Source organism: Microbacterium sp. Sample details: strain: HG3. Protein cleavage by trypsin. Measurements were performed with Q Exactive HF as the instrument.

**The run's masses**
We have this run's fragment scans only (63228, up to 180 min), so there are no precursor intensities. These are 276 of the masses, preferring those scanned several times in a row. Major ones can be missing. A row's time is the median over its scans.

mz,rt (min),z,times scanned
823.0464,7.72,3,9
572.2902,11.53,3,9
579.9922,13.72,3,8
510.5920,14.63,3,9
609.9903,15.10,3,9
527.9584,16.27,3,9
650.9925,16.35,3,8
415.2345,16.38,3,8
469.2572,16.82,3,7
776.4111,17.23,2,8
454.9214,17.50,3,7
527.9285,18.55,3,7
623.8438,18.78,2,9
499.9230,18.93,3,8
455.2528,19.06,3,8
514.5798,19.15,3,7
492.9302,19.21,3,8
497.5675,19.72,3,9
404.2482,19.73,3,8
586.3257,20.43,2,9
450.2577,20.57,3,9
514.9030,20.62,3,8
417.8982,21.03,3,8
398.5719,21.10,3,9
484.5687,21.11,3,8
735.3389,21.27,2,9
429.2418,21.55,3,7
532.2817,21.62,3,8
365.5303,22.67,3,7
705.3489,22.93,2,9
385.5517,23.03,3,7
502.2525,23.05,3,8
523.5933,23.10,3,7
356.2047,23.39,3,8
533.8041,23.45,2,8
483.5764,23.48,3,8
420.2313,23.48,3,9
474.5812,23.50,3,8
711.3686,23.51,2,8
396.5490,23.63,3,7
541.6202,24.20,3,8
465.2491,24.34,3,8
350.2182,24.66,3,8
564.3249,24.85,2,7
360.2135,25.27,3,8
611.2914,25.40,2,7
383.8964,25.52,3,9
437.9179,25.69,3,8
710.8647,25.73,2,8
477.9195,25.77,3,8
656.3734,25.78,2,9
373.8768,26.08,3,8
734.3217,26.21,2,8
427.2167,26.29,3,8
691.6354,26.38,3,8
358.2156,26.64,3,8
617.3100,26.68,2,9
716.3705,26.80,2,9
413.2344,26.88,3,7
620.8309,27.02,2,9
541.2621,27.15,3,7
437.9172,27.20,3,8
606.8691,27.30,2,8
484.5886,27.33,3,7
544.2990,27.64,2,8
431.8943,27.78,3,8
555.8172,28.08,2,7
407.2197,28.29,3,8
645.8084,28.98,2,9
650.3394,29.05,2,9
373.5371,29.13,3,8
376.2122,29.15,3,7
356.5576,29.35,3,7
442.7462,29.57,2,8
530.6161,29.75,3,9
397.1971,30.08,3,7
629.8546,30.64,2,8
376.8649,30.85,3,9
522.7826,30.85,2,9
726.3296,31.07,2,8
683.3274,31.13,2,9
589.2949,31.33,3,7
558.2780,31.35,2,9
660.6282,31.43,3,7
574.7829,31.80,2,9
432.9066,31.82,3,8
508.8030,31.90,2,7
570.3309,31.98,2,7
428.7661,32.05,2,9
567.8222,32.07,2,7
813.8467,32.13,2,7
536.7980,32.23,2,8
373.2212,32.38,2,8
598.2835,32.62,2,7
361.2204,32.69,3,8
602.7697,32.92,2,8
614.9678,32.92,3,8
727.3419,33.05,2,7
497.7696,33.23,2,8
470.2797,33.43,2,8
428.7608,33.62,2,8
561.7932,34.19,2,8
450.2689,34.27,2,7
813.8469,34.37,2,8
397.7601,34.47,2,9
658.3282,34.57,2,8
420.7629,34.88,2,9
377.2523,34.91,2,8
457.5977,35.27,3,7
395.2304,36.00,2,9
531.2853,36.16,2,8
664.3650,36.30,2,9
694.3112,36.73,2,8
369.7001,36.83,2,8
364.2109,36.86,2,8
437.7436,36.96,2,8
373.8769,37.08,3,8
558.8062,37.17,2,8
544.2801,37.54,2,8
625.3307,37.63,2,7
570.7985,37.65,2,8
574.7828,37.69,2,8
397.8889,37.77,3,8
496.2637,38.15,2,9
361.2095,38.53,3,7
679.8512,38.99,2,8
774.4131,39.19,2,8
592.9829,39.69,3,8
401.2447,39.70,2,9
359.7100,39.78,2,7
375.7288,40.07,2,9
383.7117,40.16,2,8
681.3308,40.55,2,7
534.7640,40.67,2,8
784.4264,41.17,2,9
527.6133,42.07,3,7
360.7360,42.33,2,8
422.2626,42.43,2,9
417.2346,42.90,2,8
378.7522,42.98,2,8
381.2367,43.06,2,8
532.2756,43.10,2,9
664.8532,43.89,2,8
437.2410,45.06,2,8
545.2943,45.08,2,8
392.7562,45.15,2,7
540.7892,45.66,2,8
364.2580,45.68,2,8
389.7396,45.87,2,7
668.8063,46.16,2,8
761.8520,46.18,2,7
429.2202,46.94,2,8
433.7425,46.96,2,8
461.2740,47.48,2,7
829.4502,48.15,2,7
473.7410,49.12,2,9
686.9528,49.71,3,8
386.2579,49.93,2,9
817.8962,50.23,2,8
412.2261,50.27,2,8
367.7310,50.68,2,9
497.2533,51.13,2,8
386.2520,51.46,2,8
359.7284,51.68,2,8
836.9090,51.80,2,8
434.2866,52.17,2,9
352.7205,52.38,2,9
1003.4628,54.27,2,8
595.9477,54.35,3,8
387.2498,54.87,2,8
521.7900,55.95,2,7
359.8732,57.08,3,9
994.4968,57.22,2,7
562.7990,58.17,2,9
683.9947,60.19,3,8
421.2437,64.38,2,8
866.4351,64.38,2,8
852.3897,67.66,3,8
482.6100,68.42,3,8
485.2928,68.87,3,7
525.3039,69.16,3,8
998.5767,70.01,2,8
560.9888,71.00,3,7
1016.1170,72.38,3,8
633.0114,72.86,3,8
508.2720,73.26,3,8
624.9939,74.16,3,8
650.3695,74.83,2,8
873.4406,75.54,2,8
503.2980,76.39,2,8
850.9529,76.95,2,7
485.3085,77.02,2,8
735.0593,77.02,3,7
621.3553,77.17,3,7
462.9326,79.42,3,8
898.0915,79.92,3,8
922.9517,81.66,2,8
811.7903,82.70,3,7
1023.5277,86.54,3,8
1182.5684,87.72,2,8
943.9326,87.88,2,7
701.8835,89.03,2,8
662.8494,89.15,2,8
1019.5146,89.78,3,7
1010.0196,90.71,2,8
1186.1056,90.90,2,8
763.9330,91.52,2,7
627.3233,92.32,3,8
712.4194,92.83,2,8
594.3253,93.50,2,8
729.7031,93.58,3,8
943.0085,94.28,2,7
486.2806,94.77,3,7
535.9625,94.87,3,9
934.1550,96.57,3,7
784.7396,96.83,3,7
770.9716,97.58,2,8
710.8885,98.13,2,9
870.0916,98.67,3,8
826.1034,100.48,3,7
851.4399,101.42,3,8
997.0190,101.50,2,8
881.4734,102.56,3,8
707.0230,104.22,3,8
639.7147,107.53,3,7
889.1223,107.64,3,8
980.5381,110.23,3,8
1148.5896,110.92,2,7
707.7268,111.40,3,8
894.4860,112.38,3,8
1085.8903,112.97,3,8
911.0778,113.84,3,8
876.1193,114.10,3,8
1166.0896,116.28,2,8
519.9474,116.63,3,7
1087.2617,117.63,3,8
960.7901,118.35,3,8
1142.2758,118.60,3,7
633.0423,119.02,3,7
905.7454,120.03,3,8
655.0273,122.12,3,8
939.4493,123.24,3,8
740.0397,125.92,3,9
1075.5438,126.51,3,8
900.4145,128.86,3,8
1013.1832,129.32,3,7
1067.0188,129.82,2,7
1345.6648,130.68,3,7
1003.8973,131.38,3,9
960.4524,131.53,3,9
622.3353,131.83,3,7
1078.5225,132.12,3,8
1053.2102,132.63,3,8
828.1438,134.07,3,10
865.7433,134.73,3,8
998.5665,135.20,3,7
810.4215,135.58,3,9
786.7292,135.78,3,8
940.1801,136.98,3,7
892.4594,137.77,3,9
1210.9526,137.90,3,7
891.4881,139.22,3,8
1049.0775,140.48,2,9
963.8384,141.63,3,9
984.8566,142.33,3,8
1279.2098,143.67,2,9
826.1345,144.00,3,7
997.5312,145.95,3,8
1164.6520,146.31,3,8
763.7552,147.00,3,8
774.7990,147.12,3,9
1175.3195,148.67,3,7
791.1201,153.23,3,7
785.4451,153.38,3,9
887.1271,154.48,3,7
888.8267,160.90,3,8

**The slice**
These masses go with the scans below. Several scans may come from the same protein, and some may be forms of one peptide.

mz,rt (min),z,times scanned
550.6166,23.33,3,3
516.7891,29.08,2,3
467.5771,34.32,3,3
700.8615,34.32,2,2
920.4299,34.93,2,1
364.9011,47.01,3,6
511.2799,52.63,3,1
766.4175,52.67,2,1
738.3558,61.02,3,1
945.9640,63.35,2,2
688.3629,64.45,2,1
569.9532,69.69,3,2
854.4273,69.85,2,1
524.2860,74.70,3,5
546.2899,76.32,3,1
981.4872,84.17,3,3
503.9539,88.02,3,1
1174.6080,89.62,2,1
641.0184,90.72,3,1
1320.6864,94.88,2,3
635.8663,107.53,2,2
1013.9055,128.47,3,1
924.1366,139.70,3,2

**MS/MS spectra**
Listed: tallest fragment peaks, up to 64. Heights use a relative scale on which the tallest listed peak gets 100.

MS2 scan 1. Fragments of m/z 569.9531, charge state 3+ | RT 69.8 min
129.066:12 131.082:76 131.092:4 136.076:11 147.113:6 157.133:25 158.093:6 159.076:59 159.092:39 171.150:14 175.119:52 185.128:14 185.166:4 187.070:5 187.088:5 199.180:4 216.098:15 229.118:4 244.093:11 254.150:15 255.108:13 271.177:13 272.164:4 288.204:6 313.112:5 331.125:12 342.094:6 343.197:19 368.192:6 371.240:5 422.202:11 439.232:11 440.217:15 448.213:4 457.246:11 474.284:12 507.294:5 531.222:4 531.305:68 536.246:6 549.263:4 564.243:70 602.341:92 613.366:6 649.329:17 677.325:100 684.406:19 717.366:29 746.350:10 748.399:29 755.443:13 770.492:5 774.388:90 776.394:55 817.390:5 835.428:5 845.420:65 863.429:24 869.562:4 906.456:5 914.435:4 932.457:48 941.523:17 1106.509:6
Rank 1: DRYELVSAGDAGWLR - very strong, 99%
Source protein: ATP-binding cassette domain-containing protein (NMQ05_16615, A0ACD4BAR0, Microbacterium maritypicum)
Fragment matches:
129.066,int AG
131.082,int SA-CO
136.076,Y immonium
158.093,y1-NH3
159.076,int SA
159.092,W immonium
175.119,y1
187.070,int DA
216.098,int SAG
244.093,int AGD
255.108,b2-NH3
271.177,y2-NH3
288.204,y2
331.125,int SAGD
474.284,y3
531.305,y4
536.246,a4
564.243,b4
602.341,y5
649.329,a5
677.325,b5
717.366,y6
748.399,a6
774.388,y7
776.394,b6
835.428,a7
845.420,y8
863.429,b7
932.457,y9
1106.509,b10

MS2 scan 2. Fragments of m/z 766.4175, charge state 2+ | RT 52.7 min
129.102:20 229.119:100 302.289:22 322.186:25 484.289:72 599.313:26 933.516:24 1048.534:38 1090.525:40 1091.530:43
Rank 1: RVLDDVSFTVAPGR - weak, 60%
Source protein: ATP-binding cassette domain-containing protein (NMQ05_16615, A0ACD4BAR0, Microbacterium maritypicum), if the peptide is right
Fragment matches:
484.289,b4
599.313,b5
933.516,y9
1048.534,y10

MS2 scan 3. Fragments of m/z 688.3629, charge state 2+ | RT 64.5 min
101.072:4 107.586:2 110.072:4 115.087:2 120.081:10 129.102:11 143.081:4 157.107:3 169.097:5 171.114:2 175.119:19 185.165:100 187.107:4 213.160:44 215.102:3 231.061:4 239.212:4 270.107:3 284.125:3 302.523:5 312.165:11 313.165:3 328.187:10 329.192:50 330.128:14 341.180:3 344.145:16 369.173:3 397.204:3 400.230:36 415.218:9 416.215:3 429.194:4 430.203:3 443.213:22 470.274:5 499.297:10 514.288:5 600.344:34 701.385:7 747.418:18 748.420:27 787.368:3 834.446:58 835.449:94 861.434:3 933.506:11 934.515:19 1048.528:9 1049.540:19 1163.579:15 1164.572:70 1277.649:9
Rank 1: VLDDVSFTVAPGR - very strong, 99%
Source protein: ATP-binding cassette domain-containing protein (NMQ05_16615, A0ACD4BAR0, Microbacterium maritypicum)
Fragment matches:
120.081,F immonium
157.107,y1-H2O
169.097,int AP
171.114,int VA
175.119,y1
185.165,a2
187.107,int VS
213.160,b2
215.102,int DV
231.061,int DD
312.165,y3-NH3
328.187,b3
329.192,y3
330.128,int DDV
344.145,int LDD
400.230,y4
415.218,a4
443.213,b4
499.297,y5
600.344,y6
747.418,y7
834.446,y8
933.506,y9
1163.579,y11

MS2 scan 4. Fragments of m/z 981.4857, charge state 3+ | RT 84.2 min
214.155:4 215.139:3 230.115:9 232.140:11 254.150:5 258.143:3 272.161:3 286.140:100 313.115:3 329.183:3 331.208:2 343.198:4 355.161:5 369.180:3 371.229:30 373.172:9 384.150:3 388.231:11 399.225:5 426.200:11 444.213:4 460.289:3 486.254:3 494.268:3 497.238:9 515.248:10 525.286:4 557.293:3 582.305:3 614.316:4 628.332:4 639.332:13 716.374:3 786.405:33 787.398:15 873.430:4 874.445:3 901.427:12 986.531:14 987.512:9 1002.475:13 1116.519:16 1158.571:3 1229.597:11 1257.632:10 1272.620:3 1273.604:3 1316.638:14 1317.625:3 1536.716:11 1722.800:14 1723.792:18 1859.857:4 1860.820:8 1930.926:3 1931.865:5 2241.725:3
Rank 1: IGDISAAVATIAHGEGYSINTDFGGHGVGR - very strong, 99%
Fragment matches:
215.139,int TI
230.115,int SAA
232.140,y2
254.150,int ISA-H2O
258.143,a3
272.161,int ISA
286.140,b3
329.183,int INT
331.208,y3
343.198,int ISAA
371.229,a4
373.172,int GDIS
388.231,y4
399.225,b4
486.254,b5
525.286,y5
557.293,b6
582.305,y6
628.332,b7
639.332,y7
786.405,y8
901.427,y9
1002.475,y10
1116.519,y11
1229.597,y12
1272.620,y26 2+
1316.638,y13
1536.716,y15
1722.800,y17
1723.792,y17 M+1
1859.857,y18

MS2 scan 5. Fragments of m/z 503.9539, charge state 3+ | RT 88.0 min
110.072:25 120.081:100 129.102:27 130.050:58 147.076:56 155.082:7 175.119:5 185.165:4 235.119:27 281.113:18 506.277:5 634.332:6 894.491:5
Rank 1: HPSLAQIFKEVIQ - strong, 90%
Source protein: ATP-binding cassette domain-containing protein (NMQ05_16615, A0ACD4BAR0, Microbacterium maritypicum)
Fragment matches:
110.072,H immonium
120.081,F immonium
130.050,y1-NH3
147.076,y1
235.119,b2
506.277,b5
634.332,b6
894.491,b8

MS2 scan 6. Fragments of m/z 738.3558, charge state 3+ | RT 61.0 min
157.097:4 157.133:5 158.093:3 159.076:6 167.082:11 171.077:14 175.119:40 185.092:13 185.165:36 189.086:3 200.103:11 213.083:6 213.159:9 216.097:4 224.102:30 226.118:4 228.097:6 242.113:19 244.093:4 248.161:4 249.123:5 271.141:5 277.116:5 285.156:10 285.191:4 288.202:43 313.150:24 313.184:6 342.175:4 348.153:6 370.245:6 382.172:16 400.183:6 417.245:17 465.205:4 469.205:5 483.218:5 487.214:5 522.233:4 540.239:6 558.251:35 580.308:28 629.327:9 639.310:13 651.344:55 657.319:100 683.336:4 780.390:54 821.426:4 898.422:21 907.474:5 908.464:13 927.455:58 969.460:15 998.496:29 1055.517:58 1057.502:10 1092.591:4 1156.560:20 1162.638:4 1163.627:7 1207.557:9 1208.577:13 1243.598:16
Rank 1: unassigned

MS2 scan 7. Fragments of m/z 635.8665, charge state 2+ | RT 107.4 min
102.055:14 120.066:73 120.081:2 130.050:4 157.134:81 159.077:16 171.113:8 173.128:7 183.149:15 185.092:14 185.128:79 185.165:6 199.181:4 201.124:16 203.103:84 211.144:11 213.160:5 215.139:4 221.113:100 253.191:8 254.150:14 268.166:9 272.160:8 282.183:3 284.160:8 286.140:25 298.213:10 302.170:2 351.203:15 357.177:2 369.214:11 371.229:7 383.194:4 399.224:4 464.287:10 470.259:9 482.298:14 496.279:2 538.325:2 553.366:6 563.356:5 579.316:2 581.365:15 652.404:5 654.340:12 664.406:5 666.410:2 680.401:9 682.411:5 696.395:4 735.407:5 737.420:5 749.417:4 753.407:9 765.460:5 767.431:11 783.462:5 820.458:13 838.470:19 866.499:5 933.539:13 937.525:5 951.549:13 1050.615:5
Rank 1: ALLGDPIGTLVTT - very strong, 99%
Fragment matches:
102.055,y1-H2O
120.066,y1
157.134,a2
159.077,int GT
171.113,int LG
173.128,int VT-CO
183.149,int PI-CO
185.128,b2
185.165,int LV-CO
201.124,int VT
203.103,y2-H2O
211.144,int PI
213.160,int LV
215.139,int TL
221.113,y2
254.150,int IGT-H2O
268.166,int PIG
272.160,int IGT
286.140,int LGD
298.213,b3
302.170,y3-H2O
369.214,int PIGT
371.229,int GTLV
383.194,int LGDP
399.224,int LLGD
470.259,b5
482.298,int PIGTL
581.365,int PIGTLV
652.404,a7
680.401,b7
737.420,b8
783.462,y8-H2O
820.458,b9-H2O
838.470,b9
933.539,b10-H2O
951.549,b10
1050.615,b11

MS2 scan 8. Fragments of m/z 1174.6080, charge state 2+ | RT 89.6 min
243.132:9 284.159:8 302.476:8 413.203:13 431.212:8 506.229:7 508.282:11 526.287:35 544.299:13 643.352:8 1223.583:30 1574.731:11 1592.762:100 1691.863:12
Rank 1: EISTIIVPNGTPGFTVEAPYDK - weak, 60%
Source protein: Acyl-CoA dehydrogenase family protein (PWF71_08530, A0AAJ5VE78, Microbacterium maritypicum), if the peptide is right
Fragment matches:
243.132,b2
413.203,b4-H2O
431.212,b4
526.287,b5-H2O
544.299,b5
1223.583,y11
1574.731,y15-H2O
1592.762,y15

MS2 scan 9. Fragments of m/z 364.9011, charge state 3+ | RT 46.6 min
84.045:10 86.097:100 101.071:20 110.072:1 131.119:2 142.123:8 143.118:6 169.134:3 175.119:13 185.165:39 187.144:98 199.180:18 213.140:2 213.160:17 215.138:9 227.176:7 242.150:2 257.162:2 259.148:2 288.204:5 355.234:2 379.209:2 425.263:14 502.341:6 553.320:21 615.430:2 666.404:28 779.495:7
Rank 1: TIVLLQHLR - very strong, 99%
Fragment matches:
84.045,Q-NH3 immonium
86.097,L/I immonium
101.071,Q immonium
110.072,H immonium
175.119,y1
185.165,int IV-CO
187.144,a2
199.180,int LL-CO
213.160,int IV
215.138,b2
227.176,int LL
242.150,int LQ
288.204,y2
355.234,int LLQ
379.209,int LQH
425.263,y3
553.320,y4
666.404,y5
779.495,y6

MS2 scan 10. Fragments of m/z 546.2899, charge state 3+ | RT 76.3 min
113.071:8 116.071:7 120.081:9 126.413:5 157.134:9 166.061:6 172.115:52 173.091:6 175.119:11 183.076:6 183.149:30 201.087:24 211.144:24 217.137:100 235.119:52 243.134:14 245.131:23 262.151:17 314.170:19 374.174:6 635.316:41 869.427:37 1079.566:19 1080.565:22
Rank 1: MLEALPLPHPFESR - very strong, 99%
Fragment matches:
120.081,F immonium
173.091,int EA-CO
175.119,y1
183.076,int EA-H2O
183.149,int LP-CO
201.087,int EA
211.144,int LP
217.137,a2
235.119,int PH
243.134,int LE
245.131,b2
262.151,y2
314.170,int LEA
374.174,b3
635.316,y5
869.427,y7
1079.566,y9
1080.565,y9 M+1

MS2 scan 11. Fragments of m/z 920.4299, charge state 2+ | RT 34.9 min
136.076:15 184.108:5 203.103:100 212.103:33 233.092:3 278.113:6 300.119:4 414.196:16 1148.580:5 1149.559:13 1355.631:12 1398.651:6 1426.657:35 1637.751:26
Rank 1: YNPDSGPRPIEEAPNPS - strong, 90%
Fragment matches:
136.076,Y immonium
184.108,int NP-CO
203.103,y2
212.103,int NP
278.113,b2
300.119,y3-NH3
414.196,y4
1355.631,b12
1426.657,b13
1637.751,b15

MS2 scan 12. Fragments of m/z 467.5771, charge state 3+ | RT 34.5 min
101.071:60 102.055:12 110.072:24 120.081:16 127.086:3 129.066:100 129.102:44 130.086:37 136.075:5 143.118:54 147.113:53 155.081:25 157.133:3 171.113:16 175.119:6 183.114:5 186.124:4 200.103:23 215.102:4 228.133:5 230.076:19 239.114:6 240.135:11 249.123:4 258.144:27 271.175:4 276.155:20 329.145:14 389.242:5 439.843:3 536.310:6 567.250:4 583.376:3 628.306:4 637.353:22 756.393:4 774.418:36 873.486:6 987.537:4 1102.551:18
Rank 1: AGAVDNVHTFIEK - very strong, 99%
Fragment matches:
101.071,a2
102.055,E immonium
110.072,H immonium
120.081,F immonium
129.066,b2
129.102,y1-H2O
130.086,y1-NH3
143.118,int AV-CO
147.113,y1
171.113,int AV
200.103,b3
215.102,int VD
228.133,int GAV
230.076,int DN
239.114,int HT
249.123,int TF
258.144,y2-H2O
276.155,y2
329.145,int VDN
389.242,y3
536.310,y4
637.353,y5
756.393,y6-H2O
774.418,y6
873.486,y7
987.537,y8
1102.551,y9

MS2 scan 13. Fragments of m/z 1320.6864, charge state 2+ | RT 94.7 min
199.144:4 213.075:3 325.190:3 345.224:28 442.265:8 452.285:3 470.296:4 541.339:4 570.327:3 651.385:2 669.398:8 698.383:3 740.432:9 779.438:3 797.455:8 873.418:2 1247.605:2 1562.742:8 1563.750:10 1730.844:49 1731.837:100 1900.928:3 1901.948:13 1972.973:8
Rank 1: VVVTAAQAGIPAPAFSSSLSYYDGIR - strong, 90%
Fragment matches:
199.144,b2
345.224,y3
452.285,b5-H2O
470.296,b5
541.339,b6
651.385,b7-H2O
669.398,b7
740.432,b8
779.438,b9-H2O
797.455,b9
873.418,y7
1247.605,y11
1562.742,y14
1563.750,y14 M+1
1730.844,y16
1731.837,y16 M+1
1900.928,y18

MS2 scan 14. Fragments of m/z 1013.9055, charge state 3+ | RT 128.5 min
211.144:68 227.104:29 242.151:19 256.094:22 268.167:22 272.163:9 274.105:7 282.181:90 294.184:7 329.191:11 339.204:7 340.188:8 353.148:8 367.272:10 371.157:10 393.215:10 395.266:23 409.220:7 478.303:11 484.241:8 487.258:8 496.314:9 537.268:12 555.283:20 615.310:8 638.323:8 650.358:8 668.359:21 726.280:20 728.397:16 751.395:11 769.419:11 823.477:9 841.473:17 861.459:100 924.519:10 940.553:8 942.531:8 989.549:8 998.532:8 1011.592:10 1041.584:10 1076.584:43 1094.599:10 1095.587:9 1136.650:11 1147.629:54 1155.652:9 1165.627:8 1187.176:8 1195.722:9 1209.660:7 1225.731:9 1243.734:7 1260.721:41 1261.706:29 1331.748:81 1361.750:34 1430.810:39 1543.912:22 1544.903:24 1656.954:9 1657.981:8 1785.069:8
Rank 1: GSEPIALTPLEFQLLVALASKPQQVFSR - very strong, 99%
Fragment matches:
211.144,int PI
227.104,int EP
242.151,int QL
256.094,b3-H2O
272.163,int LAS
274.105,b3
282.181,int PIA
340.188,int EPI
353.148,b4-H2O
371.157,b4
395.266,int PIAL
409.220,y3
484.241,b5
487.258,int PLEF
496.314,int PIALT
537.268,b6-H2O
555.283,b6
650.358,b7-H2O
668.359,b7
728.397,int PLEFQL
751.395,b8-H2O
769.419,b8
861.459,y7
989.549,y8
1076.584,y9
1147.629,y10
1260.721,y11
1331.748,y12
1430.810,y13
1543.912,y14
1544.903,y14 M+1
1656.954,y15
1785.069,y16

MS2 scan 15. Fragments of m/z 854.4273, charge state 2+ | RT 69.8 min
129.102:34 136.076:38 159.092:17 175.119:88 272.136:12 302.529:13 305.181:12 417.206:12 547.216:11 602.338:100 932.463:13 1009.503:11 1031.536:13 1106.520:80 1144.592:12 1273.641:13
The same neutral mass as scan 1, in a different charge state and at about the same time. The peaks in common include scan 1's b10, y1, y5 and y9.
Rank 1: DRYELVSAGDAGWLR - very strong, 99%
Source protein: ATP-binding cassette domain-containing protein (NMQ05_16615, A0ACD4BAR0, Microbacterium maritypicum)
Fragment matches:
136.076,Y immonium
159.092,W immonium
175.119,y1
272.136,b2
547.216,b4-NH3
602.338,y5
932.463,y9
1031.536,y10
1106.520,b10
1144.592,y11
1273.641,y12

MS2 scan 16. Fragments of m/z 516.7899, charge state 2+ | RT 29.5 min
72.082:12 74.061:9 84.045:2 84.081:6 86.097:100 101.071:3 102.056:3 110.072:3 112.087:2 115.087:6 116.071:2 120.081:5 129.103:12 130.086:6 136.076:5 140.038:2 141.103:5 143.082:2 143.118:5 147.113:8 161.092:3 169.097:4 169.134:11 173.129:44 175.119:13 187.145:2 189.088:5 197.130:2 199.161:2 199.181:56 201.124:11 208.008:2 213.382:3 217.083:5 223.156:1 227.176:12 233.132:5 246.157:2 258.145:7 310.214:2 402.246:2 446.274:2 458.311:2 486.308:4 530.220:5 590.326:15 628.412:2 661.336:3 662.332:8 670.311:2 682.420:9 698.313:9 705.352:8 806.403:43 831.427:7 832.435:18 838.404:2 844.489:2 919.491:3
Rank 1: IITDGSLGTR - very strong, 99%
Fragment matches:
74.061,T immonium
86.097,L/I immonium
112.087,R-NH3 immonium
173.129,int SL-CO
175.119,y1
189.088,int TD-CO
199.181,a2
201.124,int SL
217.083,int TD
227.176,b2
258.145,int GSL
310.214,b3-H2O
446.274,y4
590.326,y6
705.352,y7
806.403,y8
919.491,y9

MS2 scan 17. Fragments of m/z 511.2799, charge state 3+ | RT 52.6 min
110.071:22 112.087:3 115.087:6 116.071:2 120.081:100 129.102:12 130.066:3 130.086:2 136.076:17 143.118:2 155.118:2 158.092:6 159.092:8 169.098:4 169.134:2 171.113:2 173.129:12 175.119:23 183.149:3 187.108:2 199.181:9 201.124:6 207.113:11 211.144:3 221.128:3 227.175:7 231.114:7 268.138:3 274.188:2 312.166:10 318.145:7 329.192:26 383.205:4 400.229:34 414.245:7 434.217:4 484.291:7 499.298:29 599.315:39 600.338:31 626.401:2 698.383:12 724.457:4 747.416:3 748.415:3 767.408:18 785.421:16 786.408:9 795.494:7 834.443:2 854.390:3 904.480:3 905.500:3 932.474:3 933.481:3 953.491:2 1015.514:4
Compared with scan 3, this peptide measures about 156.11 Da heavier. Shared peaks include that scan's y1, y3, y4, y5, y6, y7 and y8. Shifted by that mass: scan 3's b3 to 484.291 (b4 here), b4 to 599.315 (b5 here).
Rank 1: RVLDDVSFTVAPGR - very strong, 99%
Source protein: ATP-binding cassette domain-containing protein (NMQ05_16615, A0ACD4BAR0, Microbacterium maritypicum)
Fragment matches:
112.087,R-NH3 immonium
120.081,b2-NH3 2+
143.118,int VA-CO
158.092,y1-NH3
169.098,int AP
171.113,int VA
173.129,int TV-CO
175.119,y1
187.108,int VS
201.124,int TV
312.166,y3-NH3
329.192,y3
383.205,y4-NH3
400.229,y4
484.291,b4
499.298,y5
599.315,b5
600.338,y6
698.383,b6
747.416,y7
767.408,b7-H2O
785.421,b7
834.443,y8
932.474,b8
933.481,b8 M+1
1015.514,b9-H2O

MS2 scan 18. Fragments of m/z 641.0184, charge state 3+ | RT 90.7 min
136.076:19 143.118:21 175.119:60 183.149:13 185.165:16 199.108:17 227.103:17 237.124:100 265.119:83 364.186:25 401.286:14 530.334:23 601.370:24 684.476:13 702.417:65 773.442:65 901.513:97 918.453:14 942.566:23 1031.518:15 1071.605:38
Rank 1: TYVVTGAASGIGAATAELLR - very strong, 99%
Source protein: SDR family oxidoreductase (F6W70_16630, A0AAD3ZXS6, Microbacterium maritypicum)
Fragment matches:
136.076,Y immonium
175.119,y1
237.124,a2
265.119,b2
364.186,b3
401.286,y3
530.334,y4
601.370,y5
702.417,y6
773.442,y7
901.513,y9
1071.605,y11

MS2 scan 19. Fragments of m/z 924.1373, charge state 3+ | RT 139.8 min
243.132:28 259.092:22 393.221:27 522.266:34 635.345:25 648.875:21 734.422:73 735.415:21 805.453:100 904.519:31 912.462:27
Rank 1: TGPLGPNQFPIDEEELEVAVIEAFR - strong, 90%
Fragment matches:
243.132,int EL
259.092,int EE
393.221,y3
522.266,y4
635.345,y5
734.422,y6
805.453,y7
904.519,y8
912.462,b9

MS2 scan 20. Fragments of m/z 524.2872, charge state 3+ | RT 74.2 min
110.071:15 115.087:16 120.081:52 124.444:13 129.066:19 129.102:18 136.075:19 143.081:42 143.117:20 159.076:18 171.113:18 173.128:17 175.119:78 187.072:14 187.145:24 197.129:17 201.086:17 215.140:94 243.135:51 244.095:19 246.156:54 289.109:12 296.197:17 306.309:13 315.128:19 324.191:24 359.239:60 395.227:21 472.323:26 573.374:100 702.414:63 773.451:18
Rank 1: EIVAAAGADAETLLAR - very strong, 99%
Fragment matches:
115.087,int AA-CO
129.066,int AG
143.081,int AA
143.117,int VA-CO
159.076,int AD-CO
171.113,int VA
175.119,y1
187.072,int AD
201.086,int AE
215.140,a2
243.135,b2
244.095,int GAD
246.156,y2
315.128,int AGAD
324.191,b3-H2O
359.239,y3
395.227,b4-H2O
472.323,y4
573.374,y5
702.414,y6
773.451,y7

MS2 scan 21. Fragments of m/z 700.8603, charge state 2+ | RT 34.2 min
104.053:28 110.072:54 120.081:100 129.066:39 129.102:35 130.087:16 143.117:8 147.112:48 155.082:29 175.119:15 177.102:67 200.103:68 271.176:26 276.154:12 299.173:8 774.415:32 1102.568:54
Same neutral mass as scan 12, in a different charge state and at about the same time. The peaks in common include scan 12's b2, b3, y1, y2, y6 and y9.
Rank 1: AGAVDNVHTFIEK - very strong, 99%
Fragment matches:
110.072,H immonium
120.081,F immonium
129.066,b2
129.102,y1-H2O
130.087,y1-NH3
147.112,y1
200.103,b3
271.176,a4
276.154,y2
299.173,b4
774.415,y6
1102.568,y9

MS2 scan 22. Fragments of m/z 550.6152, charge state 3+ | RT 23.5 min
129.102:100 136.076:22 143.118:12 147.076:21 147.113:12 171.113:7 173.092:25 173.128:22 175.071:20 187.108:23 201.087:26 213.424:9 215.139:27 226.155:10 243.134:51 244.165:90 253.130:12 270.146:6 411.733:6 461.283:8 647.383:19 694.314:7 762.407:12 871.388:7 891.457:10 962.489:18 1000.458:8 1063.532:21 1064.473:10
Rank 1: SSIEAVTAEDSVSARK - very strong, 99%
Fragment matches:
129.102,y1-H2O
147.076,a2
147.113,y1
175.071,b2
270.146,b3-H2O
461.283,y4
647.383,y6
762.407,y7
891.457,y8
962.489,y9
1063.532,y10

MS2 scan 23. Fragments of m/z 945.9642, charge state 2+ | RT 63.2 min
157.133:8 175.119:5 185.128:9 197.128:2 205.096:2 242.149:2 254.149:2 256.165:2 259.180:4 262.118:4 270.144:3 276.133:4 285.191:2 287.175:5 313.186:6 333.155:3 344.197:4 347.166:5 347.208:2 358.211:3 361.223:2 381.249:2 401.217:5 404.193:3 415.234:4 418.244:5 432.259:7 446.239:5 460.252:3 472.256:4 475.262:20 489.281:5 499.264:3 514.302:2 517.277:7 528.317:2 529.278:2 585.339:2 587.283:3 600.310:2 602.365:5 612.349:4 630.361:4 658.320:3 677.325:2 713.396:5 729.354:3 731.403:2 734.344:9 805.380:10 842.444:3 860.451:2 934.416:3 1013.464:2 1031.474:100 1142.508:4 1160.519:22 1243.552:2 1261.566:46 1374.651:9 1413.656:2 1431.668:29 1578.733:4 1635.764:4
Rank 1: ALAGFGLTEPEAGSDAGATR - very strong, 99%
Source protein: Acyl-CoA dehydrogenase family protein (PWF71_08530, A0AAJ5VE78, Microbacterium maritypicum)
Fragment matches:
157.133,a2
175.119,y1
185.128,b2
205.096,int GF
242.149,int LAG
256.165,b3
262.118,int GFG
276.133,int AGF
285.191,a4
313.186,b4
333.155,int AGFG
347.208,y3
432.259,a5
460.252,b5
475.262,y5
489.281,a6
499.264,b6-H2O
517.277,b6
602.365,a7
612.349,b7-H2O
630.361,b7
677.325,y7
713.396,b8-H2O
731.403,b8
734.344,y8
805.380,y9
842.444,b9-H2O
860.451,b9
934.416,y10
1013.464,y11-H2O
1031.474,y11
1142.508,y12-H2O
1160.519,y12
1243.552,y13-H2O
1261.566,y13
1374.651,y14
1413.656,y15-H2O
1431.668,y15
1578.733,y16
1635.764,y17

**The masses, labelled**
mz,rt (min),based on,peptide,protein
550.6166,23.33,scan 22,SSIEAVTAEDSVSARK,-
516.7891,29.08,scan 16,IITDGSLGTR,-
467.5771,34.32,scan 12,AGAVDNVHTFIEK,-
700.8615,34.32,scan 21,AGAVDNVHTFIEK,-
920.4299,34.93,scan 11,YNPDSGPRPIEEAPNPS,-
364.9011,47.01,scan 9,TIVLLQHLR,-
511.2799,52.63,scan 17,RVLDDVSFTVAPGR,ATP-binding cassette domain-containing protein (A0ACD4BAR0)
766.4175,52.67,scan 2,RVLDDVSFTVAPGR (uncertain),"ATP-binding cassette domain-containing protein (A0ACD4BAR0), if the peptide is right"
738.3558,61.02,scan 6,unassigned,-
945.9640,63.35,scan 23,ALAGFGLTEPEAGSDAGATR,Acyl-CoA dehydrogenase family protein (A0AAJ5VE78)
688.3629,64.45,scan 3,VLDDVSFTVAPGR,ATP-binding cassette domain-containing protein (A0ACD4BAR0)
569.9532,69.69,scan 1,DRYELVSAGDAGWLR,ATP-binding cassette domain-containing protein (A0ACD4BAR0)
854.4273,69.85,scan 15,DRYELVSAGDAGWLR,ATP-binding cassette domain-containing protein (A0ACD4BAR0)
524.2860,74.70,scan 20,EIVAAAGADAETLLAR,-
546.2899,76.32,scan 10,MLEALPLPHPFESR,-
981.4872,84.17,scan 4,IGDISAAVATIAHGEGYSINTDFGGHGVGR,-
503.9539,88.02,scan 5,HPSLAQIFKEVIQ,ATP-binding cassette domain-containing protein (A0ACD4BAR0)
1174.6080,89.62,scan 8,EISTIIVPNGTPGFTVEAPYDK (uncertain),"Acyl-CoA dehydrogenase family protein (A0AAJ5VE78), if the peptide is right"
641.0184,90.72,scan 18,TYVVTGAASGIGAATAELLR,SDR family oxidoreductase (A0AAD3ZXS6)
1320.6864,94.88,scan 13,VVVTAAQAGIPAPAFSSSLSYYDGIR,-
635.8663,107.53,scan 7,ALLGDPIGTLVTT,-
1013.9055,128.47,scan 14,GSEPIALTPLEFQLLVALASKPQQVFSR,-
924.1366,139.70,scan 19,TGPLGPNQFPIDEEELEVAVIEAFR,-

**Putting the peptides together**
- Scans 1, 3, 5, 15 and 17: 4 peptides of ATP-binding cassette domain-containing protein (NMQ05_16615, A0ACD4BAR0, Microbacterium maritypicum). These scans cover residues 15-28, 223-237 and 282-294 of its 294 residues. Scan 2 may belong here too.